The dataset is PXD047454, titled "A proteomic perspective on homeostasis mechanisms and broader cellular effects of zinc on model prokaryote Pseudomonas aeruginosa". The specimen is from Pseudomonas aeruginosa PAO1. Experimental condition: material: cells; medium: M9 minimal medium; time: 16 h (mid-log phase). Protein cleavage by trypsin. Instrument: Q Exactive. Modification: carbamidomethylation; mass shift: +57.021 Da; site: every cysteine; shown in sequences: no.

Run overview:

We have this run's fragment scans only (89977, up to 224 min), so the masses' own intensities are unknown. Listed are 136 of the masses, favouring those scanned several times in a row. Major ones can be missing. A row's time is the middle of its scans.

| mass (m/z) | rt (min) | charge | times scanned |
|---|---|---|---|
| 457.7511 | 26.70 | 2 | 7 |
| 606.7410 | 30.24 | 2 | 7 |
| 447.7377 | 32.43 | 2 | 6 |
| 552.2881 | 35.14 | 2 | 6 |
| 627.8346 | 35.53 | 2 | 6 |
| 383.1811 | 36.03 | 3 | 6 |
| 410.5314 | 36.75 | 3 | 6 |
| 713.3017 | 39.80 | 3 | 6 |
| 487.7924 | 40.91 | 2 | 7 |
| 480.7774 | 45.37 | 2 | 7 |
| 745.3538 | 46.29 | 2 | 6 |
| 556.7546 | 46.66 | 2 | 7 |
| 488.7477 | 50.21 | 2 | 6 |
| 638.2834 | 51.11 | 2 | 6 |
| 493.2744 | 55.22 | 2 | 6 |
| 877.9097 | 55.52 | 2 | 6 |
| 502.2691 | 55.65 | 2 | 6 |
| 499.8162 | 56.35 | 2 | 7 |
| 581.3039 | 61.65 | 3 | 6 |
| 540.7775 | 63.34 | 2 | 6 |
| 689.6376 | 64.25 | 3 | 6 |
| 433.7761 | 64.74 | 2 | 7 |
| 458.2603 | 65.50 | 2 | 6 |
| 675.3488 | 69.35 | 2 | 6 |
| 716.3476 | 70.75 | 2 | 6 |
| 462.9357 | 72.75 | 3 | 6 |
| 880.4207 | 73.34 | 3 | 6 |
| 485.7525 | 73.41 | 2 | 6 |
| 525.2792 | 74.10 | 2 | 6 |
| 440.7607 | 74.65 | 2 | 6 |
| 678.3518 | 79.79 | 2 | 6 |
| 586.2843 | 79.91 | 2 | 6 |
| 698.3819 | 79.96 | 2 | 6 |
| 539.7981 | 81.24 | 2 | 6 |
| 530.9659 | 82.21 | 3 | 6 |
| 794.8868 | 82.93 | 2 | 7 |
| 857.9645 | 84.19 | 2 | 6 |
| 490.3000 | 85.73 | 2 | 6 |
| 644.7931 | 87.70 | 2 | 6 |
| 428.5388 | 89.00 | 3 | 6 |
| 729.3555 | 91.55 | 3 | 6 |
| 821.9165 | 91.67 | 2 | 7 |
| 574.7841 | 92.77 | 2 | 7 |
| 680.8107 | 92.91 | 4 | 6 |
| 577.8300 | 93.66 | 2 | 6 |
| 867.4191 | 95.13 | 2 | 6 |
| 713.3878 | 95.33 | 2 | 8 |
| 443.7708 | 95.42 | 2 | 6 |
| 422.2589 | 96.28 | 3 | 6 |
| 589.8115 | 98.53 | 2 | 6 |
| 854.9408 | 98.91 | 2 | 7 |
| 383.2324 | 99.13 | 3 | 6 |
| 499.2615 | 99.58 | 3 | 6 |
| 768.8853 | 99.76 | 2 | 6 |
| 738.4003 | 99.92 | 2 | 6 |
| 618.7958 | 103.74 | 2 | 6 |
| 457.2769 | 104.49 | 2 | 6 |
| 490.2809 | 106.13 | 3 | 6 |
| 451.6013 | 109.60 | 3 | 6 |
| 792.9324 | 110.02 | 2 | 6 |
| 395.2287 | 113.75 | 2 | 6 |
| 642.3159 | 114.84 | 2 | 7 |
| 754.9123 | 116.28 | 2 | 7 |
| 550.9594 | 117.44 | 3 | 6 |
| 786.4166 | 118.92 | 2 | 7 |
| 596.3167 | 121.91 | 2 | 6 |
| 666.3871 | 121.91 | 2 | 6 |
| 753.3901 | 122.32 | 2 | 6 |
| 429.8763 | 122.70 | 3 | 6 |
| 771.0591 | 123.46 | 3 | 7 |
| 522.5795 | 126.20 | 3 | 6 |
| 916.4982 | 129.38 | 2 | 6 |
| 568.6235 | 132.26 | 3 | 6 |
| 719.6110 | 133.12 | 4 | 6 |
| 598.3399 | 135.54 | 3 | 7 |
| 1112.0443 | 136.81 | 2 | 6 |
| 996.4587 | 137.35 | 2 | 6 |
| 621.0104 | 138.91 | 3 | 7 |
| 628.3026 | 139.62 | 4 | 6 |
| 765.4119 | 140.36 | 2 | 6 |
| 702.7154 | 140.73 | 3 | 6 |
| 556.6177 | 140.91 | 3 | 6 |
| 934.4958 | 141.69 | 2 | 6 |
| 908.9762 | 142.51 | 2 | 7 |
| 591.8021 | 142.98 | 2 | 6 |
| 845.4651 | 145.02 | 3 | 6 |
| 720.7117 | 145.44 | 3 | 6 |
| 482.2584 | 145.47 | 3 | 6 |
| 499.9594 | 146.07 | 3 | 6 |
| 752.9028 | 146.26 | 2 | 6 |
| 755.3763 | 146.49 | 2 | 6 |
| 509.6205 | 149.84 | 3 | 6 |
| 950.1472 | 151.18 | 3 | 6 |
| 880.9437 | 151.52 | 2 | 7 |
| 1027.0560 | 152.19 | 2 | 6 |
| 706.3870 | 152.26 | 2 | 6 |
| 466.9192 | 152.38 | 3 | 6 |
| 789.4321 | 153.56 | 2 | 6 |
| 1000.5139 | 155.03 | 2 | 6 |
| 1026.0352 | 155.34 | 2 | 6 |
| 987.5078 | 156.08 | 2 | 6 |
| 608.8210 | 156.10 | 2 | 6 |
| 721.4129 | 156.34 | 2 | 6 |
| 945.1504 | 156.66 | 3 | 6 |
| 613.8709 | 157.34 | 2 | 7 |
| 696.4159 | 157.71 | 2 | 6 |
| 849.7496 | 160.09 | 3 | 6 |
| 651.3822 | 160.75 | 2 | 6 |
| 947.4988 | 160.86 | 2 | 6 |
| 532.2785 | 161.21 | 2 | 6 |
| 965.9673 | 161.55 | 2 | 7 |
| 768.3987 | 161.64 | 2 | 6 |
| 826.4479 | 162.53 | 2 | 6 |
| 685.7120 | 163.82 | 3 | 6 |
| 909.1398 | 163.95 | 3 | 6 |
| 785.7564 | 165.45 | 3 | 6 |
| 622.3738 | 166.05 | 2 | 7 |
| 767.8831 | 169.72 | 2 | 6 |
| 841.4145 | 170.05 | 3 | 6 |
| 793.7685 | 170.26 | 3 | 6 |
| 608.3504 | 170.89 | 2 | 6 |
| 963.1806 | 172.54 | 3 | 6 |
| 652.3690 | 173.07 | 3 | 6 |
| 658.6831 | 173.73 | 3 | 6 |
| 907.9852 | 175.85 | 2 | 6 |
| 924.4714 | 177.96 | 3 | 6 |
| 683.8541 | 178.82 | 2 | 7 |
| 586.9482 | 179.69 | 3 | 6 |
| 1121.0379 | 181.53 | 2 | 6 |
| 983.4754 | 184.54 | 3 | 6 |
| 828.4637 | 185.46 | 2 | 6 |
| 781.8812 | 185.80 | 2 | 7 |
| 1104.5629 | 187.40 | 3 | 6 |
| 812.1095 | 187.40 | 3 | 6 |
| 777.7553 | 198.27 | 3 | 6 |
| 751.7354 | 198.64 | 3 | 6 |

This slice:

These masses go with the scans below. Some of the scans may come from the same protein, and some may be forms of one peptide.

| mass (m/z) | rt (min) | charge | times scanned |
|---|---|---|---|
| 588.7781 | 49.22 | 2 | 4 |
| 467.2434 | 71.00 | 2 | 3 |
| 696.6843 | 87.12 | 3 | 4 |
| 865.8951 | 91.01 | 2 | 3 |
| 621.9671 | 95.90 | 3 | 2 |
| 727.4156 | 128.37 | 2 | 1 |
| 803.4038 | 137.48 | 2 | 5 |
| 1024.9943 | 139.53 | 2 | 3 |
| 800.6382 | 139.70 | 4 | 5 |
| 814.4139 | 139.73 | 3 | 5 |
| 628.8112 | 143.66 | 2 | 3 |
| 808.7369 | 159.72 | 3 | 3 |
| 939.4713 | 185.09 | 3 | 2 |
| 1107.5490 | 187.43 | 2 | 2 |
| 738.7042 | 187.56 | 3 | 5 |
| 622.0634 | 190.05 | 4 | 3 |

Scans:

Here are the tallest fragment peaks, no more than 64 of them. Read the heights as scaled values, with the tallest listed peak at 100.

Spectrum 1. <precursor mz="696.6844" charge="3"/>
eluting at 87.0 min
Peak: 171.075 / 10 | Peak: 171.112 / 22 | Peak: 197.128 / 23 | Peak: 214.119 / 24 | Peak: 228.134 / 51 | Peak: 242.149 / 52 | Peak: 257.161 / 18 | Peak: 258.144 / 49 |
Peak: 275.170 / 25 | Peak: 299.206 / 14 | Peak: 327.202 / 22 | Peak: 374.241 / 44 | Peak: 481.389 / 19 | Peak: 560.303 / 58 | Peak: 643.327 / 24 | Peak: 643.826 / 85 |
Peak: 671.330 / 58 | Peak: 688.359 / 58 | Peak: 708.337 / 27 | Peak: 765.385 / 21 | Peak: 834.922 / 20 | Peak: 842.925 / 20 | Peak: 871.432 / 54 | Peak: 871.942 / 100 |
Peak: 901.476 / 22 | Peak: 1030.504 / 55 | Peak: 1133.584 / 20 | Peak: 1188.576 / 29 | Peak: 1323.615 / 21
Peaks accounted for: -
Candidates: no reliable match

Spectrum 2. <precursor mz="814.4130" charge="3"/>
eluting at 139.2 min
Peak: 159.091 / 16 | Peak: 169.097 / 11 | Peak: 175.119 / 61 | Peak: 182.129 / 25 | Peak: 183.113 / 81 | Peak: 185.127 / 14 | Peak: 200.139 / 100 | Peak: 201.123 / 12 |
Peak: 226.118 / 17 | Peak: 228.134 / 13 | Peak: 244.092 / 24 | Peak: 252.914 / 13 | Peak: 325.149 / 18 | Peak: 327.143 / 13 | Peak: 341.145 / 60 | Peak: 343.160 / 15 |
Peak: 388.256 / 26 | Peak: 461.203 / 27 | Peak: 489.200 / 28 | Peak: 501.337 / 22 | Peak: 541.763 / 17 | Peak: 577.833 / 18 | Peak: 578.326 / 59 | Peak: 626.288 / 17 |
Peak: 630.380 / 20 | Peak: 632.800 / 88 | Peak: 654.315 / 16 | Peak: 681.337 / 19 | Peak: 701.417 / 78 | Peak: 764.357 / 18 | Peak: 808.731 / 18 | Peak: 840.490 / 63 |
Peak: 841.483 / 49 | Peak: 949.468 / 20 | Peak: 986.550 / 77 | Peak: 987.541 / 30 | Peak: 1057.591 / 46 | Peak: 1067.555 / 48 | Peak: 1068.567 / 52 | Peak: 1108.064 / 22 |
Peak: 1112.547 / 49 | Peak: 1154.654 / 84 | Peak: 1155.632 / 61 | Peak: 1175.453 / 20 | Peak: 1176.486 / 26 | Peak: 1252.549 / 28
Peaks accounted for:
200.139,a2+
226.118,int. PAG
228.134,b2+
244.092,int. AGD
325.149,b3-H2O+
341.145,int. PAGD
343.160,b3+
388.256,y4+
489.200,b4-NH3+
501.337,y5+
577.833,y12++
630.380,y6+
701.417,y7+
808.731,parent-NH3+++
986.550,y10+
1057.591,y11+
1154.654,y12+
Candidates: {"QVDYINAHGTSTPAGDIAEIAAVK": "very likely, 90%"}
Protein: 3-oxoacyl-[acyl-carrier-protein] synthase 2 (fabF1, G3XDA2)

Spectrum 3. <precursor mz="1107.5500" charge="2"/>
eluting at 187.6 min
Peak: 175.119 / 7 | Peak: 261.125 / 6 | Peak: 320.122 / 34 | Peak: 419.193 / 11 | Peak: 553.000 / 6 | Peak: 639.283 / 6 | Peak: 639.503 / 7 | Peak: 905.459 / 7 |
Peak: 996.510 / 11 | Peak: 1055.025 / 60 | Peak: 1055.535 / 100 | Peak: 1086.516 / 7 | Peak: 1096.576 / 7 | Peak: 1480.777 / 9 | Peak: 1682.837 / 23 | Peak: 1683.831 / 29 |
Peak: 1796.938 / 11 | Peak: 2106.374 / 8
Peaks accounted for:
175.119,y1+
320.122,b3+
419.193,b4+
996.510,y8+
1480.777,y14+
1682.837,y16+
1683.831,y16+ isotope
Candidates: {"DGFVLSDGSGALVLEELEHAR": "very likely, 90%"}
Protein: 3-oxoacyl-[acyl-carrier-protein] synthase 2 (fabF1, G3XDA2)

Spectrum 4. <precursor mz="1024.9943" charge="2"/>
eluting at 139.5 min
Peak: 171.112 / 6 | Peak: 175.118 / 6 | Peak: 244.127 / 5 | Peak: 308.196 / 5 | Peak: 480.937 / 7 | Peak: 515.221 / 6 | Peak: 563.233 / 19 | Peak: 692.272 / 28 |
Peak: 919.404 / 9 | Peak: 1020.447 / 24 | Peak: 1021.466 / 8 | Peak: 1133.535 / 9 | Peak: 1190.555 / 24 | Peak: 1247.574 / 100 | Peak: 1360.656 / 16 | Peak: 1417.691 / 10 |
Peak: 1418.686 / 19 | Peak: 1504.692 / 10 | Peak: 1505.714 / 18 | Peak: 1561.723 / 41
Peaks accounted for:
171.112,b2+
175.118,y1+
244.127,int. GVS
563.233,y4+
692.272,y5+
919.404,y7+
1020.447,y8+
1133.535,y9+
1190.555,y10+
1247.574,y11+
1360.656,y12+
1417.691,y13+
1561.723,y15+
Candidates: {"IGVSMGSGIGGLTNIENNCR": "near certain, 99%"}
Protein: 3-oxoacyl-[acyl-carrier-protein] synthase 2 (fabF1, G3XDA2)

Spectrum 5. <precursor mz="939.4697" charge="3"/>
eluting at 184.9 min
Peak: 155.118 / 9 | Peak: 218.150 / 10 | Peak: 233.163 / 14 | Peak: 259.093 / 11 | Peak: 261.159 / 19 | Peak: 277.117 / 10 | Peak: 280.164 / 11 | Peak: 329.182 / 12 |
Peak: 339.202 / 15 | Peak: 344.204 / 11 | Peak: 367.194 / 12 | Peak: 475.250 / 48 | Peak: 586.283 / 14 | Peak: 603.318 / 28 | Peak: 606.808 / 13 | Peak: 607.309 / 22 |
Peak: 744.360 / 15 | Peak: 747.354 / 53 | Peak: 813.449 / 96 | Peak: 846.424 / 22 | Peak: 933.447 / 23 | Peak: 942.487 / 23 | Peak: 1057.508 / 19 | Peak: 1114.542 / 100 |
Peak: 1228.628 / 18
Peaks accounted for:
218.150,y2+
233.163,a2+
259.093,int. EE
261.159,b2+
277.117,int. FE
329.182,y3-H2O+
339.202,int. PLQ
475.250,y5+
586.283,y6-NH3+
603.318,y6+
744.360,y14++
747.354,b6+
813.449,y8+
846.424,b7+
933.447,b8+
942.487,y9+
1057.508,y10+
1114.542,y11+
Candidates: {"LFEEEVVSPTVVMELGDEPLQGAEAK": "very likely, 90%"}
Protein: FixH family protein (PA1550, Q9I3G7)

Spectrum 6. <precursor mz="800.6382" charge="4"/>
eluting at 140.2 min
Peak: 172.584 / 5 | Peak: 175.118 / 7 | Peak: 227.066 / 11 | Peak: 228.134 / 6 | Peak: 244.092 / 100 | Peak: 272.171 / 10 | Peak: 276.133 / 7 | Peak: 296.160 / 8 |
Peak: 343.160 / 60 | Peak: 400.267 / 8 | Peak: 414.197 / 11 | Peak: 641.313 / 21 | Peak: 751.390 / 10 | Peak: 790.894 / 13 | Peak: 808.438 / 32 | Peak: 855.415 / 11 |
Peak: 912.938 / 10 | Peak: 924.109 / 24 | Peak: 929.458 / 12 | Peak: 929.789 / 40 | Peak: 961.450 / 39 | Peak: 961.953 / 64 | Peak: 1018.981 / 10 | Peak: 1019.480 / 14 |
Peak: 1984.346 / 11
Peaks accounted for:
175.118,y1+
227.066,b2-NH3+
228.134,int. QV
244.092,b2+
272.171,y2+
296.160,int. PPT
343.160,b3+
400.267,y3+
414.197,b4+
790.894,y14++
808.438,y7+
855.415,y15++
961.450,y17++
961.953,y17++ isotope
Candidates: {"DQVAPPTINLDNPDEGCDLDLVAHEAKPR": "very likely, 90%"}
Protein: 3-oxoacyl-[acyl-carrier-protein] synthase 2 (fabF1, G3XDA2)

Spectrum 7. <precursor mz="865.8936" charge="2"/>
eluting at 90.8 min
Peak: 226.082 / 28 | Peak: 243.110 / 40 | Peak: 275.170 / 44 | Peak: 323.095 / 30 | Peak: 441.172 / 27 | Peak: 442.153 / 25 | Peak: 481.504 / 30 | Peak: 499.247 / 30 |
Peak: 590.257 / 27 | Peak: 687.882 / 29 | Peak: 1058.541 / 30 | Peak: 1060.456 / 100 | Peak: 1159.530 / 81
Peaks accounted for:
226.082,b2-NH3+
243.110,b2+
275.170,y3+
441.172,b4-H2O+
442.153,b4-NH3+
1060.456,y9+
1159.530,y10+
Candidates: {"NQDTLVTDNYYEAGK": "very likely, 90%"}
Protein: FixH family protein (PA1550, Q9I3G7)

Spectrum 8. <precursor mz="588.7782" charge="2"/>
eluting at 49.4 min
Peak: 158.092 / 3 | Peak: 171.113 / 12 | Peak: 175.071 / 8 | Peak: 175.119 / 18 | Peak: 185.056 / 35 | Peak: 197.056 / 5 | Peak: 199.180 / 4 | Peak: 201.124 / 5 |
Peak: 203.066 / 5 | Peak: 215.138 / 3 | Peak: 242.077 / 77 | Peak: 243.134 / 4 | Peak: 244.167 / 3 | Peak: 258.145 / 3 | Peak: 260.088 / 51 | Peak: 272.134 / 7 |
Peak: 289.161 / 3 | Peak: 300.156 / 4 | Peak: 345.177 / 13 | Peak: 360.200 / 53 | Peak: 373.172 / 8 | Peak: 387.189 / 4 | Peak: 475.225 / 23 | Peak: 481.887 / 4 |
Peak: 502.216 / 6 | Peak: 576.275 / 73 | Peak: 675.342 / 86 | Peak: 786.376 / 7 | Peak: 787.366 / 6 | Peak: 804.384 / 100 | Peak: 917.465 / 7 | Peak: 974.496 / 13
Peaks accounted for:
158.092,y1-NH3+
171.113,int. GL
175.071,a2+
175.119,y1+
185.056,b2-H2O+
201.124,int. VT
203.066,b2+
215.138,int. LE-CO
242.077,b3-H2O+
243.134,int. LE
258.145,int. SGL
260.088,b3+
272.134,y2-NH3+
289.161,y2+
300.156,int. GLE
345.177,a4+
360.200,y3+
373.172,b4+
387.189,int. SGLE
475.225,y4+
502.216,b5+
576.275,y5+
675.342,y6+
786.376,y7-H2O+
787.366,y7-NH3+
804.384,y7+
917.465,y8+
974.496,y9+
Candidates: {"DSGLEVTDANR": "near certain, 99%"}
Protein: 3-oxoacyl-[acyl-carrier-protein] synthase 2 (fabF1, G3XDA2)

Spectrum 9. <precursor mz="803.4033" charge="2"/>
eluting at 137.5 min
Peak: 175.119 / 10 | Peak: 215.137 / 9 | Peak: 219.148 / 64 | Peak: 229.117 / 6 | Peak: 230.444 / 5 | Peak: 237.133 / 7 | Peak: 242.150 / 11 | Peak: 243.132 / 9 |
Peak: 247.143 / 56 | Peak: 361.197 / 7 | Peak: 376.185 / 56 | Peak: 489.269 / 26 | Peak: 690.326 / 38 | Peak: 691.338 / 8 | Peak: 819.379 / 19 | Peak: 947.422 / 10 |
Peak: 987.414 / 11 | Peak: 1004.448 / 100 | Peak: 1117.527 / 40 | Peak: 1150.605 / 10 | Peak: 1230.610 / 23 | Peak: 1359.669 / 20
Peaks accounted for:
175.119,y1+
215.137,int. EL-CO
219.148,a2+
229.117,int. VE
243.132,int. EL
247.143,b2+
361.197,y2+
376.185,b3+
489.269,b4+
690.326,y6+
819.379,y7+
947.422,y8+
987.414,y9-NH3+
1004.448,y9+
1117.527,y10+
1230.610,y11+
1359.669,y12+
Candidates: {"FVELLGQEGSGQWR": "near certain, 99%"}
Protein: FixH family protein (PA1550, Q9I3G7)

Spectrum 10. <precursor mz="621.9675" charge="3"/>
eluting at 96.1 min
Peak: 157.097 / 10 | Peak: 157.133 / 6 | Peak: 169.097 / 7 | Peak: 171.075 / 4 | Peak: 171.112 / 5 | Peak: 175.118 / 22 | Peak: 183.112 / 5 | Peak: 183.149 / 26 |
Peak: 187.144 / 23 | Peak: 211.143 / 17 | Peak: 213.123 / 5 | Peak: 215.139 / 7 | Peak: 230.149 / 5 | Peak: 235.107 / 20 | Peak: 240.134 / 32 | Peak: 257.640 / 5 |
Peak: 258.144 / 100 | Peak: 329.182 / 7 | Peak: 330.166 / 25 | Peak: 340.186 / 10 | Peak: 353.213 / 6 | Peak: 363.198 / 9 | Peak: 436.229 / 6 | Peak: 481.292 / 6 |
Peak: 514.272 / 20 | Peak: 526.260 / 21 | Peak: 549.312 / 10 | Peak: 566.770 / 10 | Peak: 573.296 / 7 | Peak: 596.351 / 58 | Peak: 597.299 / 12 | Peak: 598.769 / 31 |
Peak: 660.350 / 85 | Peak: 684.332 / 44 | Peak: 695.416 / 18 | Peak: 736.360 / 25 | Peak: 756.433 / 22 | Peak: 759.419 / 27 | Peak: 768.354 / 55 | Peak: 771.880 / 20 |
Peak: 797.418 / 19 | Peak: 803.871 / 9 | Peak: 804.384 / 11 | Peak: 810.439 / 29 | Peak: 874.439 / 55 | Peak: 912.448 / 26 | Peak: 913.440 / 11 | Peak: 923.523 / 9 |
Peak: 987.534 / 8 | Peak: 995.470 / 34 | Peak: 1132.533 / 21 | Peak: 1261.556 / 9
Peaks accounted for:
175.118,y1+
230.149,a3+
240.134,b3-H2O+
258.144,b3+
329.182,b4+
340.186,int. PIE
363.198,y3+
526.260,y4+
566.770,y10-CH4SO++
597.299,y5+
598.769,y10++
684.332,y6+
736.360,y13-CH4SO++
768.354,y13++
771.880,y14-CH4SO++
797.418,y7+
803.871,y14++
912.448,y8+
995.470,y9-CH4SO+
1132.533,y10-CH4SO+
Candidates: {"SGIAPIEHM(+15.99)DLSAYSTR": "near certain, 99%"}
Protein: 3-oxoacyl-[acyl-carrier-protein] synthase 2 (fabF1, G3XDA2)
Another precursor seems to contribute: GVTIDVPAM(+15.99)VAR [z=2] - b2+ 157.097, y6+ 660.350, y7+ 759.419, y8+ 874.439, y9+ 987.534

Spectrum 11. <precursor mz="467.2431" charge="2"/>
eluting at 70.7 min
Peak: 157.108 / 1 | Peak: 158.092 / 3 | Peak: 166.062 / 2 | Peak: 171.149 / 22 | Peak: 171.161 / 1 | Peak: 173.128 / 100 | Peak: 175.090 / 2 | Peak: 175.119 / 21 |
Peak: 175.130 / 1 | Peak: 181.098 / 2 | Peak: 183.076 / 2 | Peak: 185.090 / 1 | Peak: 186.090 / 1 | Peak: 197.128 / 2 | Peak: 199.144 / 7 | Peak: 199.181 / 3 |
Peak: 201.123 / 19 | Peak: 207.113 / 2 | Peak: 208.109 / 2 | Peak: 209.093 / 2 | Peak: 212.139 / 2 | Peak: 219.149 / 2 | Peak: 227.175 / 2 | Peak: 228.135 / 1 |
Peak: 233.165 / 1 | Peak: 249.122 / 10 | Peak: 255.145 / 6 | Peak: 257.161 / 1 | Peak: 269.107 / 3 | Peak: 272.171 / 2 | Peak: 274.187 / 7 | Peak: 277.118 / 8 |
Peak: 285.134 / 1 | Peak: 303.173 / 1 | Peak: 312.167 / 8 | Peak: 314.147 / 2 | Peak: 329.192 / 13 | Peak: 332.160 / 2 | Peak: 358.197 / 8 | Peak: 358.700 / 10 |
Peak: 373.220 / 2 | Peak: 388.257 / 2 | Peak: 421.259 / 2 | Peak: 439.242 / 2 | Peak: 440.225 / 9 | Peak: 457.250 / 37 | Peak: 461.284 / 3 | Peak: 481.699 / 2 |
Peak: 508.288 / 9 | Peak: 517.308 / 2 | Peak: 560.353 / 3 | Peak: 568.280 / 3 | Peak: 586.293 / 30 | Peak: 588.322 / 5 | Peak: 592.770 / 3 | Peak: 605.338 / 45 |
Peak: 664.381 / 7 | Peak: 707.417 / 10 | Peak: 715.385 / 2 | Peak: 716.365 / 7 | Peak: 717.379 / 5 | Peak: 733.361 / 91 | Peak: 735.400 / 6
Peaks accounted for:
157.108,y1-H2O+
158.092,y1-NH3+
173.128,a2+
175.119,y1+
201.123,b2+
249.122,int. FE-CO
255.145,y2-NH3+
272.171,y2+
277.118,int. FE
285.134,y5-NH3++
312.167,y3-NH3+
329.192,y3+
439.242,y4-H2O+
440.225,y4-NH3+
457.250,y4+
568.280,y5-H2O+
586.293,y5+
733.361,y6+
Candidates: {"SLFEQGPR": "near certain, 99%"}
Protein: 3-oxoacyl-[acyl-carrier-protein] synthase 2 (fabF1, G3XDA2)

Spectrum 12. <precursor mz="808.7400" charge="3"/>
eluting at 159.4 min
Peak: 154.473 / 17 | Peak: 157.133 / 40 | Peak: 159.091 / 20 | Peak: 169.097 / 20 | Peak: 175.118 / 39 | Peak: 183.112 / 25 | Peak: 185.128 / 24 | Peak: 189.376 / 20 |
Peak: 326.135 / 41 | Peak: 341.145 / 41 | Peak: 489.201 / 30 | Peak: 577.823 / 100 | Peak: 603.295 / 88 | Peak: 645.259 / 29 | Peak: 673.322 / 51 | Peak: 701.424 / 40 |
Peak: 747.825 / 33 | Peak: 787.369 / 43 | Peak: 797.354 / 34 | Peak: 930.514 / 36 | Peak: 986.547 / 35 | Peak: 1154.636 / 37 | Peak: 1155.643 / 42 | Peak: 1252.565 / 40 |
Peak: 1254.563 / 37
Compared with scan 2, this peptide measures about 17.02 Da lighter. Recurring here: that scan's y7+, y10+, y12+ and y12++. Shifted by that mass: scan 2's b3+ to 326.135.
Peaks accounted for:
157.133,int. IA-CO
169.097,int. PA
183.112,a2+
185.128,int. IA
326.135,b3+
341.145,int. PAGD
489.201,b4+
577.823,y12++
701.424,y7+
787.369,b7+
797.354,b16-NH3++
986.547,y10+
1154.636,y12+
1155.643,y12+ isotope
1252.565,b12-H2O+
Candidates: {"(-17.03)-QVDYINAHGTSTPAGDIAEIAAVK": "very likely, 90%"}
Protein: 3-oxoacyl-[acyl-carrier-protein] synthase 2 (fabF1, G3XDA2)

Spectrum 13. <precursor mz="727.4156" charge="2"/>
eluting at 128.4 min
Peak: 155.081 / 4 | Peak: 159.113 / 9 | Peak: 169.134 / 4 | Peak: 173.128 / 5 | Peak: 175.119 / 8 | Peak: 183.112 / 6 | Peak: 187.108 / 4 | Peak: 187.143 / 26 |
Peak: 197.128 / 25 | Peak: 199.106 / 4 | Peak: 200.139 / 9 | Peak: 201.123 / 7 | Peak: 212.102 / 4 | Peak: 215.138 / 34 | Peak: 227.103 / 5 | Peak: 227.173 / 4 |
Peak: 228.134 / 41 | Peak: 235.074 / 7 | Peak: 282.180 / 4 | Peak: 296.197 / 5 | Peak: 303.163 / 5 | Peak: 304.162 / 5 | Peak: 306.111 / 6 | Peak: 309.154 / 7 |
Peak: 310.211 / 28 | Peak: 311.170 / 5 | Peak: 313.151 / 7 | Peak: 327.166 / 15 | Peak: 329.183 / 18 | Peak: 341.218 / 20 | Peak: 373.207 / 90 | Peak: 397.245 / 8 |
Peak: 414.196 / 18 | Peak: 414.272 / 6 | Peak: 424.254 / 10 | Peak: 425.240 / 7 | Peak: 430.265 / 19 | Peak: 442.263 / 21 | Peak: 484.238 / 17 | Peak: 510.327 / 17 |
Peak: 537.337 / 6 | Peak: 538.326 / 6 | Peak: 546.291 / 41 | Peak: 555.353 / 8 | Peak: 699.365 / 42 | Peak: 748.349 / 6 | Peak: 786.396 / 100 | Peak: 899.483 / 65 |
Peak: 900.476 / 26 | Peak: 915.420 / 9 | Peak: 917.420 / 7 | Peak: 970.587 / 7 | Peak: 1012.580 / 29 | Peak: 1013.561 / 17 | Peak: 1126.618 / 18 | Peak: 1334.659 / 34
Peaks accounted for:
173.128,int. IS-CO
183.112,int. IS-H2O
187.143,a2+
197.128,b2-H2O+
199.106,int. PT
200.139,int. LN-CO
201.123,int. IS
215.138,b2+
227.103,int. PE
227.173,int. LI
228.134,int. LN
309.154,int. PTQ-H2O
310.211,b3-H2O+
311.170,int. TLN-H2O
327.166,int. PTQ
329.183,int. TLN
341.218,int. LNL
373.207,y3+
414.196,int. SPTQ
414.272,a4+
424.254,b4-H2O+
425.240,b4-NH3+
442.263,b4+
484.238,y4-NH3+
537.337,b5-H2O+
538.326,b5-NH3+
555.353,b5+
699.365,y6+
786.396,y7+
899.483,y8+
1012.580,y9+
1126.618,y10+
Candidates: {"LTLNLISPTQPEK": "near certain, 99%"}
Protein: FixH family protein (PA1550, Q9I3G7)

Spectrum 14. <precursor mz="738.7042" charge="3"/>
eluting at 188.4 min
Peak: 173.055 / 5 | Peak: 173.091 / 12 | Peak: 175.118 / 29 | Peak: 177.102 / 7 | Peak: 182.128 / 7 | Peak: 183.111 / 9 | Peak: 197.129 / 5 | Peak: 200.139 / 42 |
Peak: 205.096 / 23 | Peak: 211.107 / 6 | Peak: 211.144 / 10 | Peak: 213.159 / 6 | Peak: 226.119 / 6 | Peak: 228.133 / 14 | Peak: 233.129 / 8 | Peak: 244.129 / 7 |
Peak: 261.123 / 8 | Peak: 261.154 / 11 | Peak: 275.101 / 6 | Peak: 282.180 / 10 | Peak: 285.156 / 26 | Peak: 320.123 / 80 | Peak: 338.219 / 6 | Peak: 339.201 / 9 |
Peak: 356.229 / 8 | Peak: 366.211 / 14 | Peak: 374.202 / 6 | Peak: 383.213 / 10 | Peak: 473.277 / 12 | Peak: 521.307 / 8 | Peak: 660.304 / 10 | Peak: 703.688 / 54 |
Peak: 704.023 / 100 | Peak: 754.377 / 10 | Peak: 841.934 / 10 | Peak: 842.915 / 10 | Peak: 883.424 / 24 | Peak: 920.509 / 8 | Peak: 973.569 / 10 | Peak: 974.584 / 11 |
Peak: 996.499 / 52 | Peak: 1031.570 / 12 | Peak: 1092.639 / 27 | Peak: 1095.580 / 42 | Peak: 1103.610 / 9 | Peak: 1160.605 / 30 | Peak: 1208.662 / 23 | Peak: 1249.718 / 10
Same neutral mass as scan 3, in a different charge state. The peaks in common include scan 3's b3+, y1+ and y8+.
Peaks accounted for:
173.055,b2+
175.118,y1+
320.123,b3+
383.213,y3+
754.377,y6+
883.424,y7+
996.499,y8+
1095.580,y9+
1208.662,y10+
Candidates: {"DGFVLSDGSGALVLEELEHAR": "near certain, 99%"}
Protein: 3-oxoacyl-[acyl-carrier-protein] synthase 2 (fabF1, G3XDA2)

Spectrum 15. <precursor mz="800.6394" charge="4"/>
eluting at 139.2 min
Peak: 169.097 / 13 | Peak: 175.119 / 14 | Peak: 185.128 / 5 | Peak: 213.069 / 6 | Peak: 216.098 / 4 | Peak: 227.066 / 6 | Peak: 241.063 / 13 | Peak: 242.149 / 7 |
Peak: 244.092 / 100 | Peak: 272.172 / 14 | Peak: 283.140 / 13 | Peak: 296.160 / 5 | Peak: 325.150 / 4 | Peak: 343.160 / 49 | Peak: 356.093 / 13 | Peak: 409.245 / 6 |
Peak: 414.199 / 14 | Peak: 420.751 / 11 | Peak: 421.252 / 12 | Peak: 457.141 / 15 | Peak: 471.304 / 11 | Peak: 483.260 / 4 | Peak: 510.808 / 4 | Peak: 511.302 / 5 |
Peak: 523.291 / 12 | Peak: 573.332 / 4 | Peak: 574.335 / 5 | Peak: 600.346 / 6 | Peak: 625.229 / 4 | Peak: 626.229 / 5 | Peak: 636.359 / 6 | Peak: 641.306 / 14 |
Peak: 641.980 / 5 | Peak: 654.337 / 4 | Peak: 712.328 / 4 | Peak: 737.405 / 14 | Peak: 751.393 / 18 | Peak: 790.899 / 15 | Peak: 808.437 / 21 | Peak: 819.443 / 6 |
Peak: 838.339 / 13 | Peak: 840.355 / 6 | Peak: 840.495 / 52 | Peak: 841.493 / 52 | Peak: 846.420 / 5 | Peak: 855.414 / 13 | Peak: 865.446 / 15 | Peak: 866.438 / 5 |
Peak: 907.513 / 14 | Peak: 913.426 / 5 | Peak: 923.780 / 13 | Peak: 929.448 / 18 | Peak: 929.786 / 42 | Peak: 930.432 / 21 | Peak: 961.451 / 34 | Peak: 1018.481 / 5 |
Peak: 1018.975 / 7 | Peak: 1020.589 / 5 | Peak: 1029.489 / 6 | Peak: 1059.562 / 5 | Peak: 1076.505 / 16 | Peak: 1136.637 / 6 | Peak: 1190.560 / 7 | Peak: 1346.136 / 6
The same precursor as scan 6. The peaks in common include that scan's b3+, b4+, y1+, y2+, y7+, y14++, y15++ and y17++.
Peaks accounted for:
169.097,int. AP
175.119,y1+
216.098,a2+
227.066,b2-NH3+
244.092,b2+
272.172,y2+
296.160,int. PPT
325.150,b3-H2O+
343.160,b3+
409.245,int. PPTI
414.199,b4+
421.252,int. LVAH
471.304,y4+
510.808,y9++
523.291,int. PPTIN
600.346,y5+
641.306,y17+++
737.405,y6+
790.899,y14++
808.437,y7+
846.420,y15-H2O++
855.414,y15++
907.513,y8+
929.448,y25+++
929.786,y25+++ isotope
961.451,y17++
1018.481,y18++
1018.975,y18++ isotope
1020.589,y9+
Candidates: {"DQVAPPTINLDNPDEGCDLDLVAHEAKPR": "near certain, 99%"}
Protein: 3-oxoacyl-[acyl-carrier-protein] synthase 2 (fabF1, G3XDA2)

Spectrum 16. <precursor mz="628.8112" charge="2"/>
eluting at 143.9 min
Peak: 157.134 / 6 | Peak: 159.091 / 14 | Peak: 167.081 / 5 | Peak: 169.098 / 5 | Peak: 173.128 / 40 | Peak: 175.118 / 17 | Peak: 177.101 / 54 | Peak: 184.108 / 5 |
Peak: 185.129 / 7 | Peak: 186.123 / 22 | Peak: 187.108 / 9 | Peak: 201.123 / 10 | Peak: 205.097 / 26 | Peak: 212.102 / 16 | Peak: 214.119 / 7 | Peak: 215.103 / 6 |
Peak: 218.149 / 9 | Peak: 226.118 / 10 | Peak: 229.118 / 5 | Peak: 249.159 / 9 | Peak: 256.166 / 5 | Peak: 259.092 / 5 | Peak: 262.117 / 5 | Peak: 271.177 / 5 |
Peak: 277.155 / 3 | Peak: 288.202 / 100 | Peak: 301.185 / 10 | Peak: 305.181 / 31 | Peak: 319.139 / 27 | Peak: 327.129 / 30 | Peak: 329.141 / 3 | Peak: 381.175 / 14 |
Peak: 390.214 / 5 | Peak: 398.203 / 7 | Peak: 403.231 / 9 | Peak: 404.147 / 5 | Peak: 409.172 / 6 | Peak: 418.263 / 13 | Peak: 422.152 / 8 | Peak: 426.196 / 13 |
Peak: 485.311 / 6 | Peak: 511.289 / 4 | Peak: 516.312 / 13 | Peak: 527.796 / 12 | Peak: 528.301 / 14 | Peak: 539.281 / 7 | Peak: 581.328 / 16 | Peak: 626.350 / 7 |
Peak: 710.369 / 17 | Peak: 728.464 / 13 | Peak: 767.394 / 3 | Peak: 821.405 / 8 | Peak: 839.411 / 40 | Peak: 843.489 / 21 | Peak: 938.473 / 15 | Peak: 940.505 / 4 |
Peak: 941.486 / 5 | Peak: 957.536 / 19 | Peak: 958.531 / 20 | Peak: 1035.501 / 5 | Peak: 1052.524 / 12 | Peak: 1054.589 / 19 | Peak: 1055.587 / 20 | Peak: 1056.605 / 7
Peaks accounted for:
177.101,a2+
201.123,y2-NH3+
205.097,b2+
218.149,y2+
305.181,y3+
319.139,b3+
404.147,int. EEY-H2O
418.263,y4+
422.152,int. EEY
581.328,y5+
710.369,y6+
821.405,y7-H2O+
839.411,y7+
938.473,y8+
1035.501,y9-NH3+
1052.524,y9+
Candidates: {"GFNVEEYLSAK": "near certain, 99%"}
Protein: 3-oxoacyl-[acyl-carrier-protein] synthase 2 (fabF1, G3XDA2)
Another precursor seems to contribute: SLPNDVLIDIR [z=2] - y1+ 175.118, y2+ 288.202, y3+ 403.231, y4+ 516.312, y6+ 728.464, y7+ 843.489, y8+ 957.536, y9+ 1054.589

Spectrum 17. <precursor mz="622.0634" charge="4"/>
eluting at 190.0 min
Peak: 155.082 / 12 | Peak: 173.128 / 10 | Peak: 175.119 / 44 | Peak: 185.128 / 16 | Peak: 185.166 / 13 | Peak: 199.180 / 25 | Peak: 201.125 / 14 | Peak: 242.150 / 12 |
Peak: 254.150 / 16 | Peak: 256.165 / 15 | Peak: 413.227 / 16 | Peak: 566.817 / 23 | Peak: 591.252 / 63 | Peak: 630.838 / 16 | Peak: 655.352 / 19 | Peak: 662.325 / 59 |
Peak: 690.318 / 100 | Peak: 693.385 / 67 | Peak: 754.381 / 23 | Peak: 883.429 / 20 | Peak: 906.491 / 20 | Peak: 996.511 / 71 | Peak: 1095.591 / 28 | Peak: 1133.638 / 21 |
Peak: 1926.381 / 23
Compared with scan 14, the neutral mass is about 271.13 Da heavier. Shared peaks include that scan's y1+, y6+, y7+, y8+ and y9+. Moved by the same mass: that scan's b3+ to 591.252 (b5+ here).
Peaks accounted for:
173.128,int. LS-CO
175.119,y1+
185.128,int. AL
201.125,int. LS
242.150,int. GAL
591.252,b5+
662.325,a6+
690.318,b6+
754.381,y6+
883.429,y7+
996.511,y8+
1095.591,y9+
Candidates: {"DRDGFVLSDGSGALVLEELEHAR": "very likely, 90%"}
Protein: 3-oxoacyl-[acyl-carrier-protein] synthase 2 (fabF1, G3XDA2)

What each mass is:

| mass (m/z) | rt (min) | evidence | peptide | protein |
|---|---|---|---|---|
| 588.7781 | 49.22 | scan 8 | DSGLEVTDANR | fabF1 |
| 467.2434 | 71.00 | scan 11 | SLFEQGPR | fabF1 |
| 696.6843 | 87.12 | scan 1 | unlabelled | - |
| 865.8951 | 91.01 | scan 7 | NQDTLVTDNYYEAGK | FixH family protein (Q9I3G7) |
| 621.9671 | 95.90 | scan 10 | SGIAPIEHM(+15.99)DLSAYSTR | fabF1 |
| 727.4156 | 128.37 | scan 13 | LTLNLISPTQPEK | FixH family protein (Q9I3G7) |
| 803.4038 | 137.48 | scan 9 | FVELLGQEGSGQWR | FixH family protein (Q9I3G7) |
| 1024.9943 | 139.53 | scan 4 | IGVSMGSGIGGLTNIENNCR | fabF1 |
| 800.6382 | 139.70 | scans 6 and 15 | DQVAPPTINLDNPDEGCDLDLVAHEAKPR | fabF1 |
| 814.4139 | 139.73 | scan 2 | QVDYINAHGTSTPAGDIAEIAAVK | fabF1 |
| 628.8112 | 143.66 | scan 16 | GFNVEEYLSAK | fabF1 |
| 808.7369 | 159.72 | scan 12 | (-17.03)-QVDYINAHGTSTPAGDIAEIAAVK | fabF1 |
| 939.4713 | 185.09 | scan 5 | LFEEEVVSPTVVMELGDEPLQGAEAK | FixH family protein (Q9I3G7) |
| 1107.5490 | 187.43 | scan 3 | DGFVLSDGSGALVLEELEHAR | fabF1 |
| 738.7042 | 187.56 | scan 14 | DGFVLSDGSGALVLEELEHAR | fabF1 |
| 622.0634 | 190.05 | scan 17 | DRDGFVLSDGSGALVLEELEHAR | fabF1 |

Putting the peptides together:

- Scans 2, 3, 4, 6, 8, 10, 11, 12, 14, 15, 16 and 17: 9 peptides of 3-oxoacyl-[acyl-carrier-protein] synthase 2 (fabF1, G3XDA2). These scans cover residues 33-49, 56-66, 88-98, 101-128, 226-248, 297-320 and 360-388 of its 414 residues.
- Scans 5, 7, 9 and 13: 4 peptides of FixH family protein (PA1550, Q9I3G7). These scans cover residues 40-54, 97-109 and 138-177 of its 179 residues.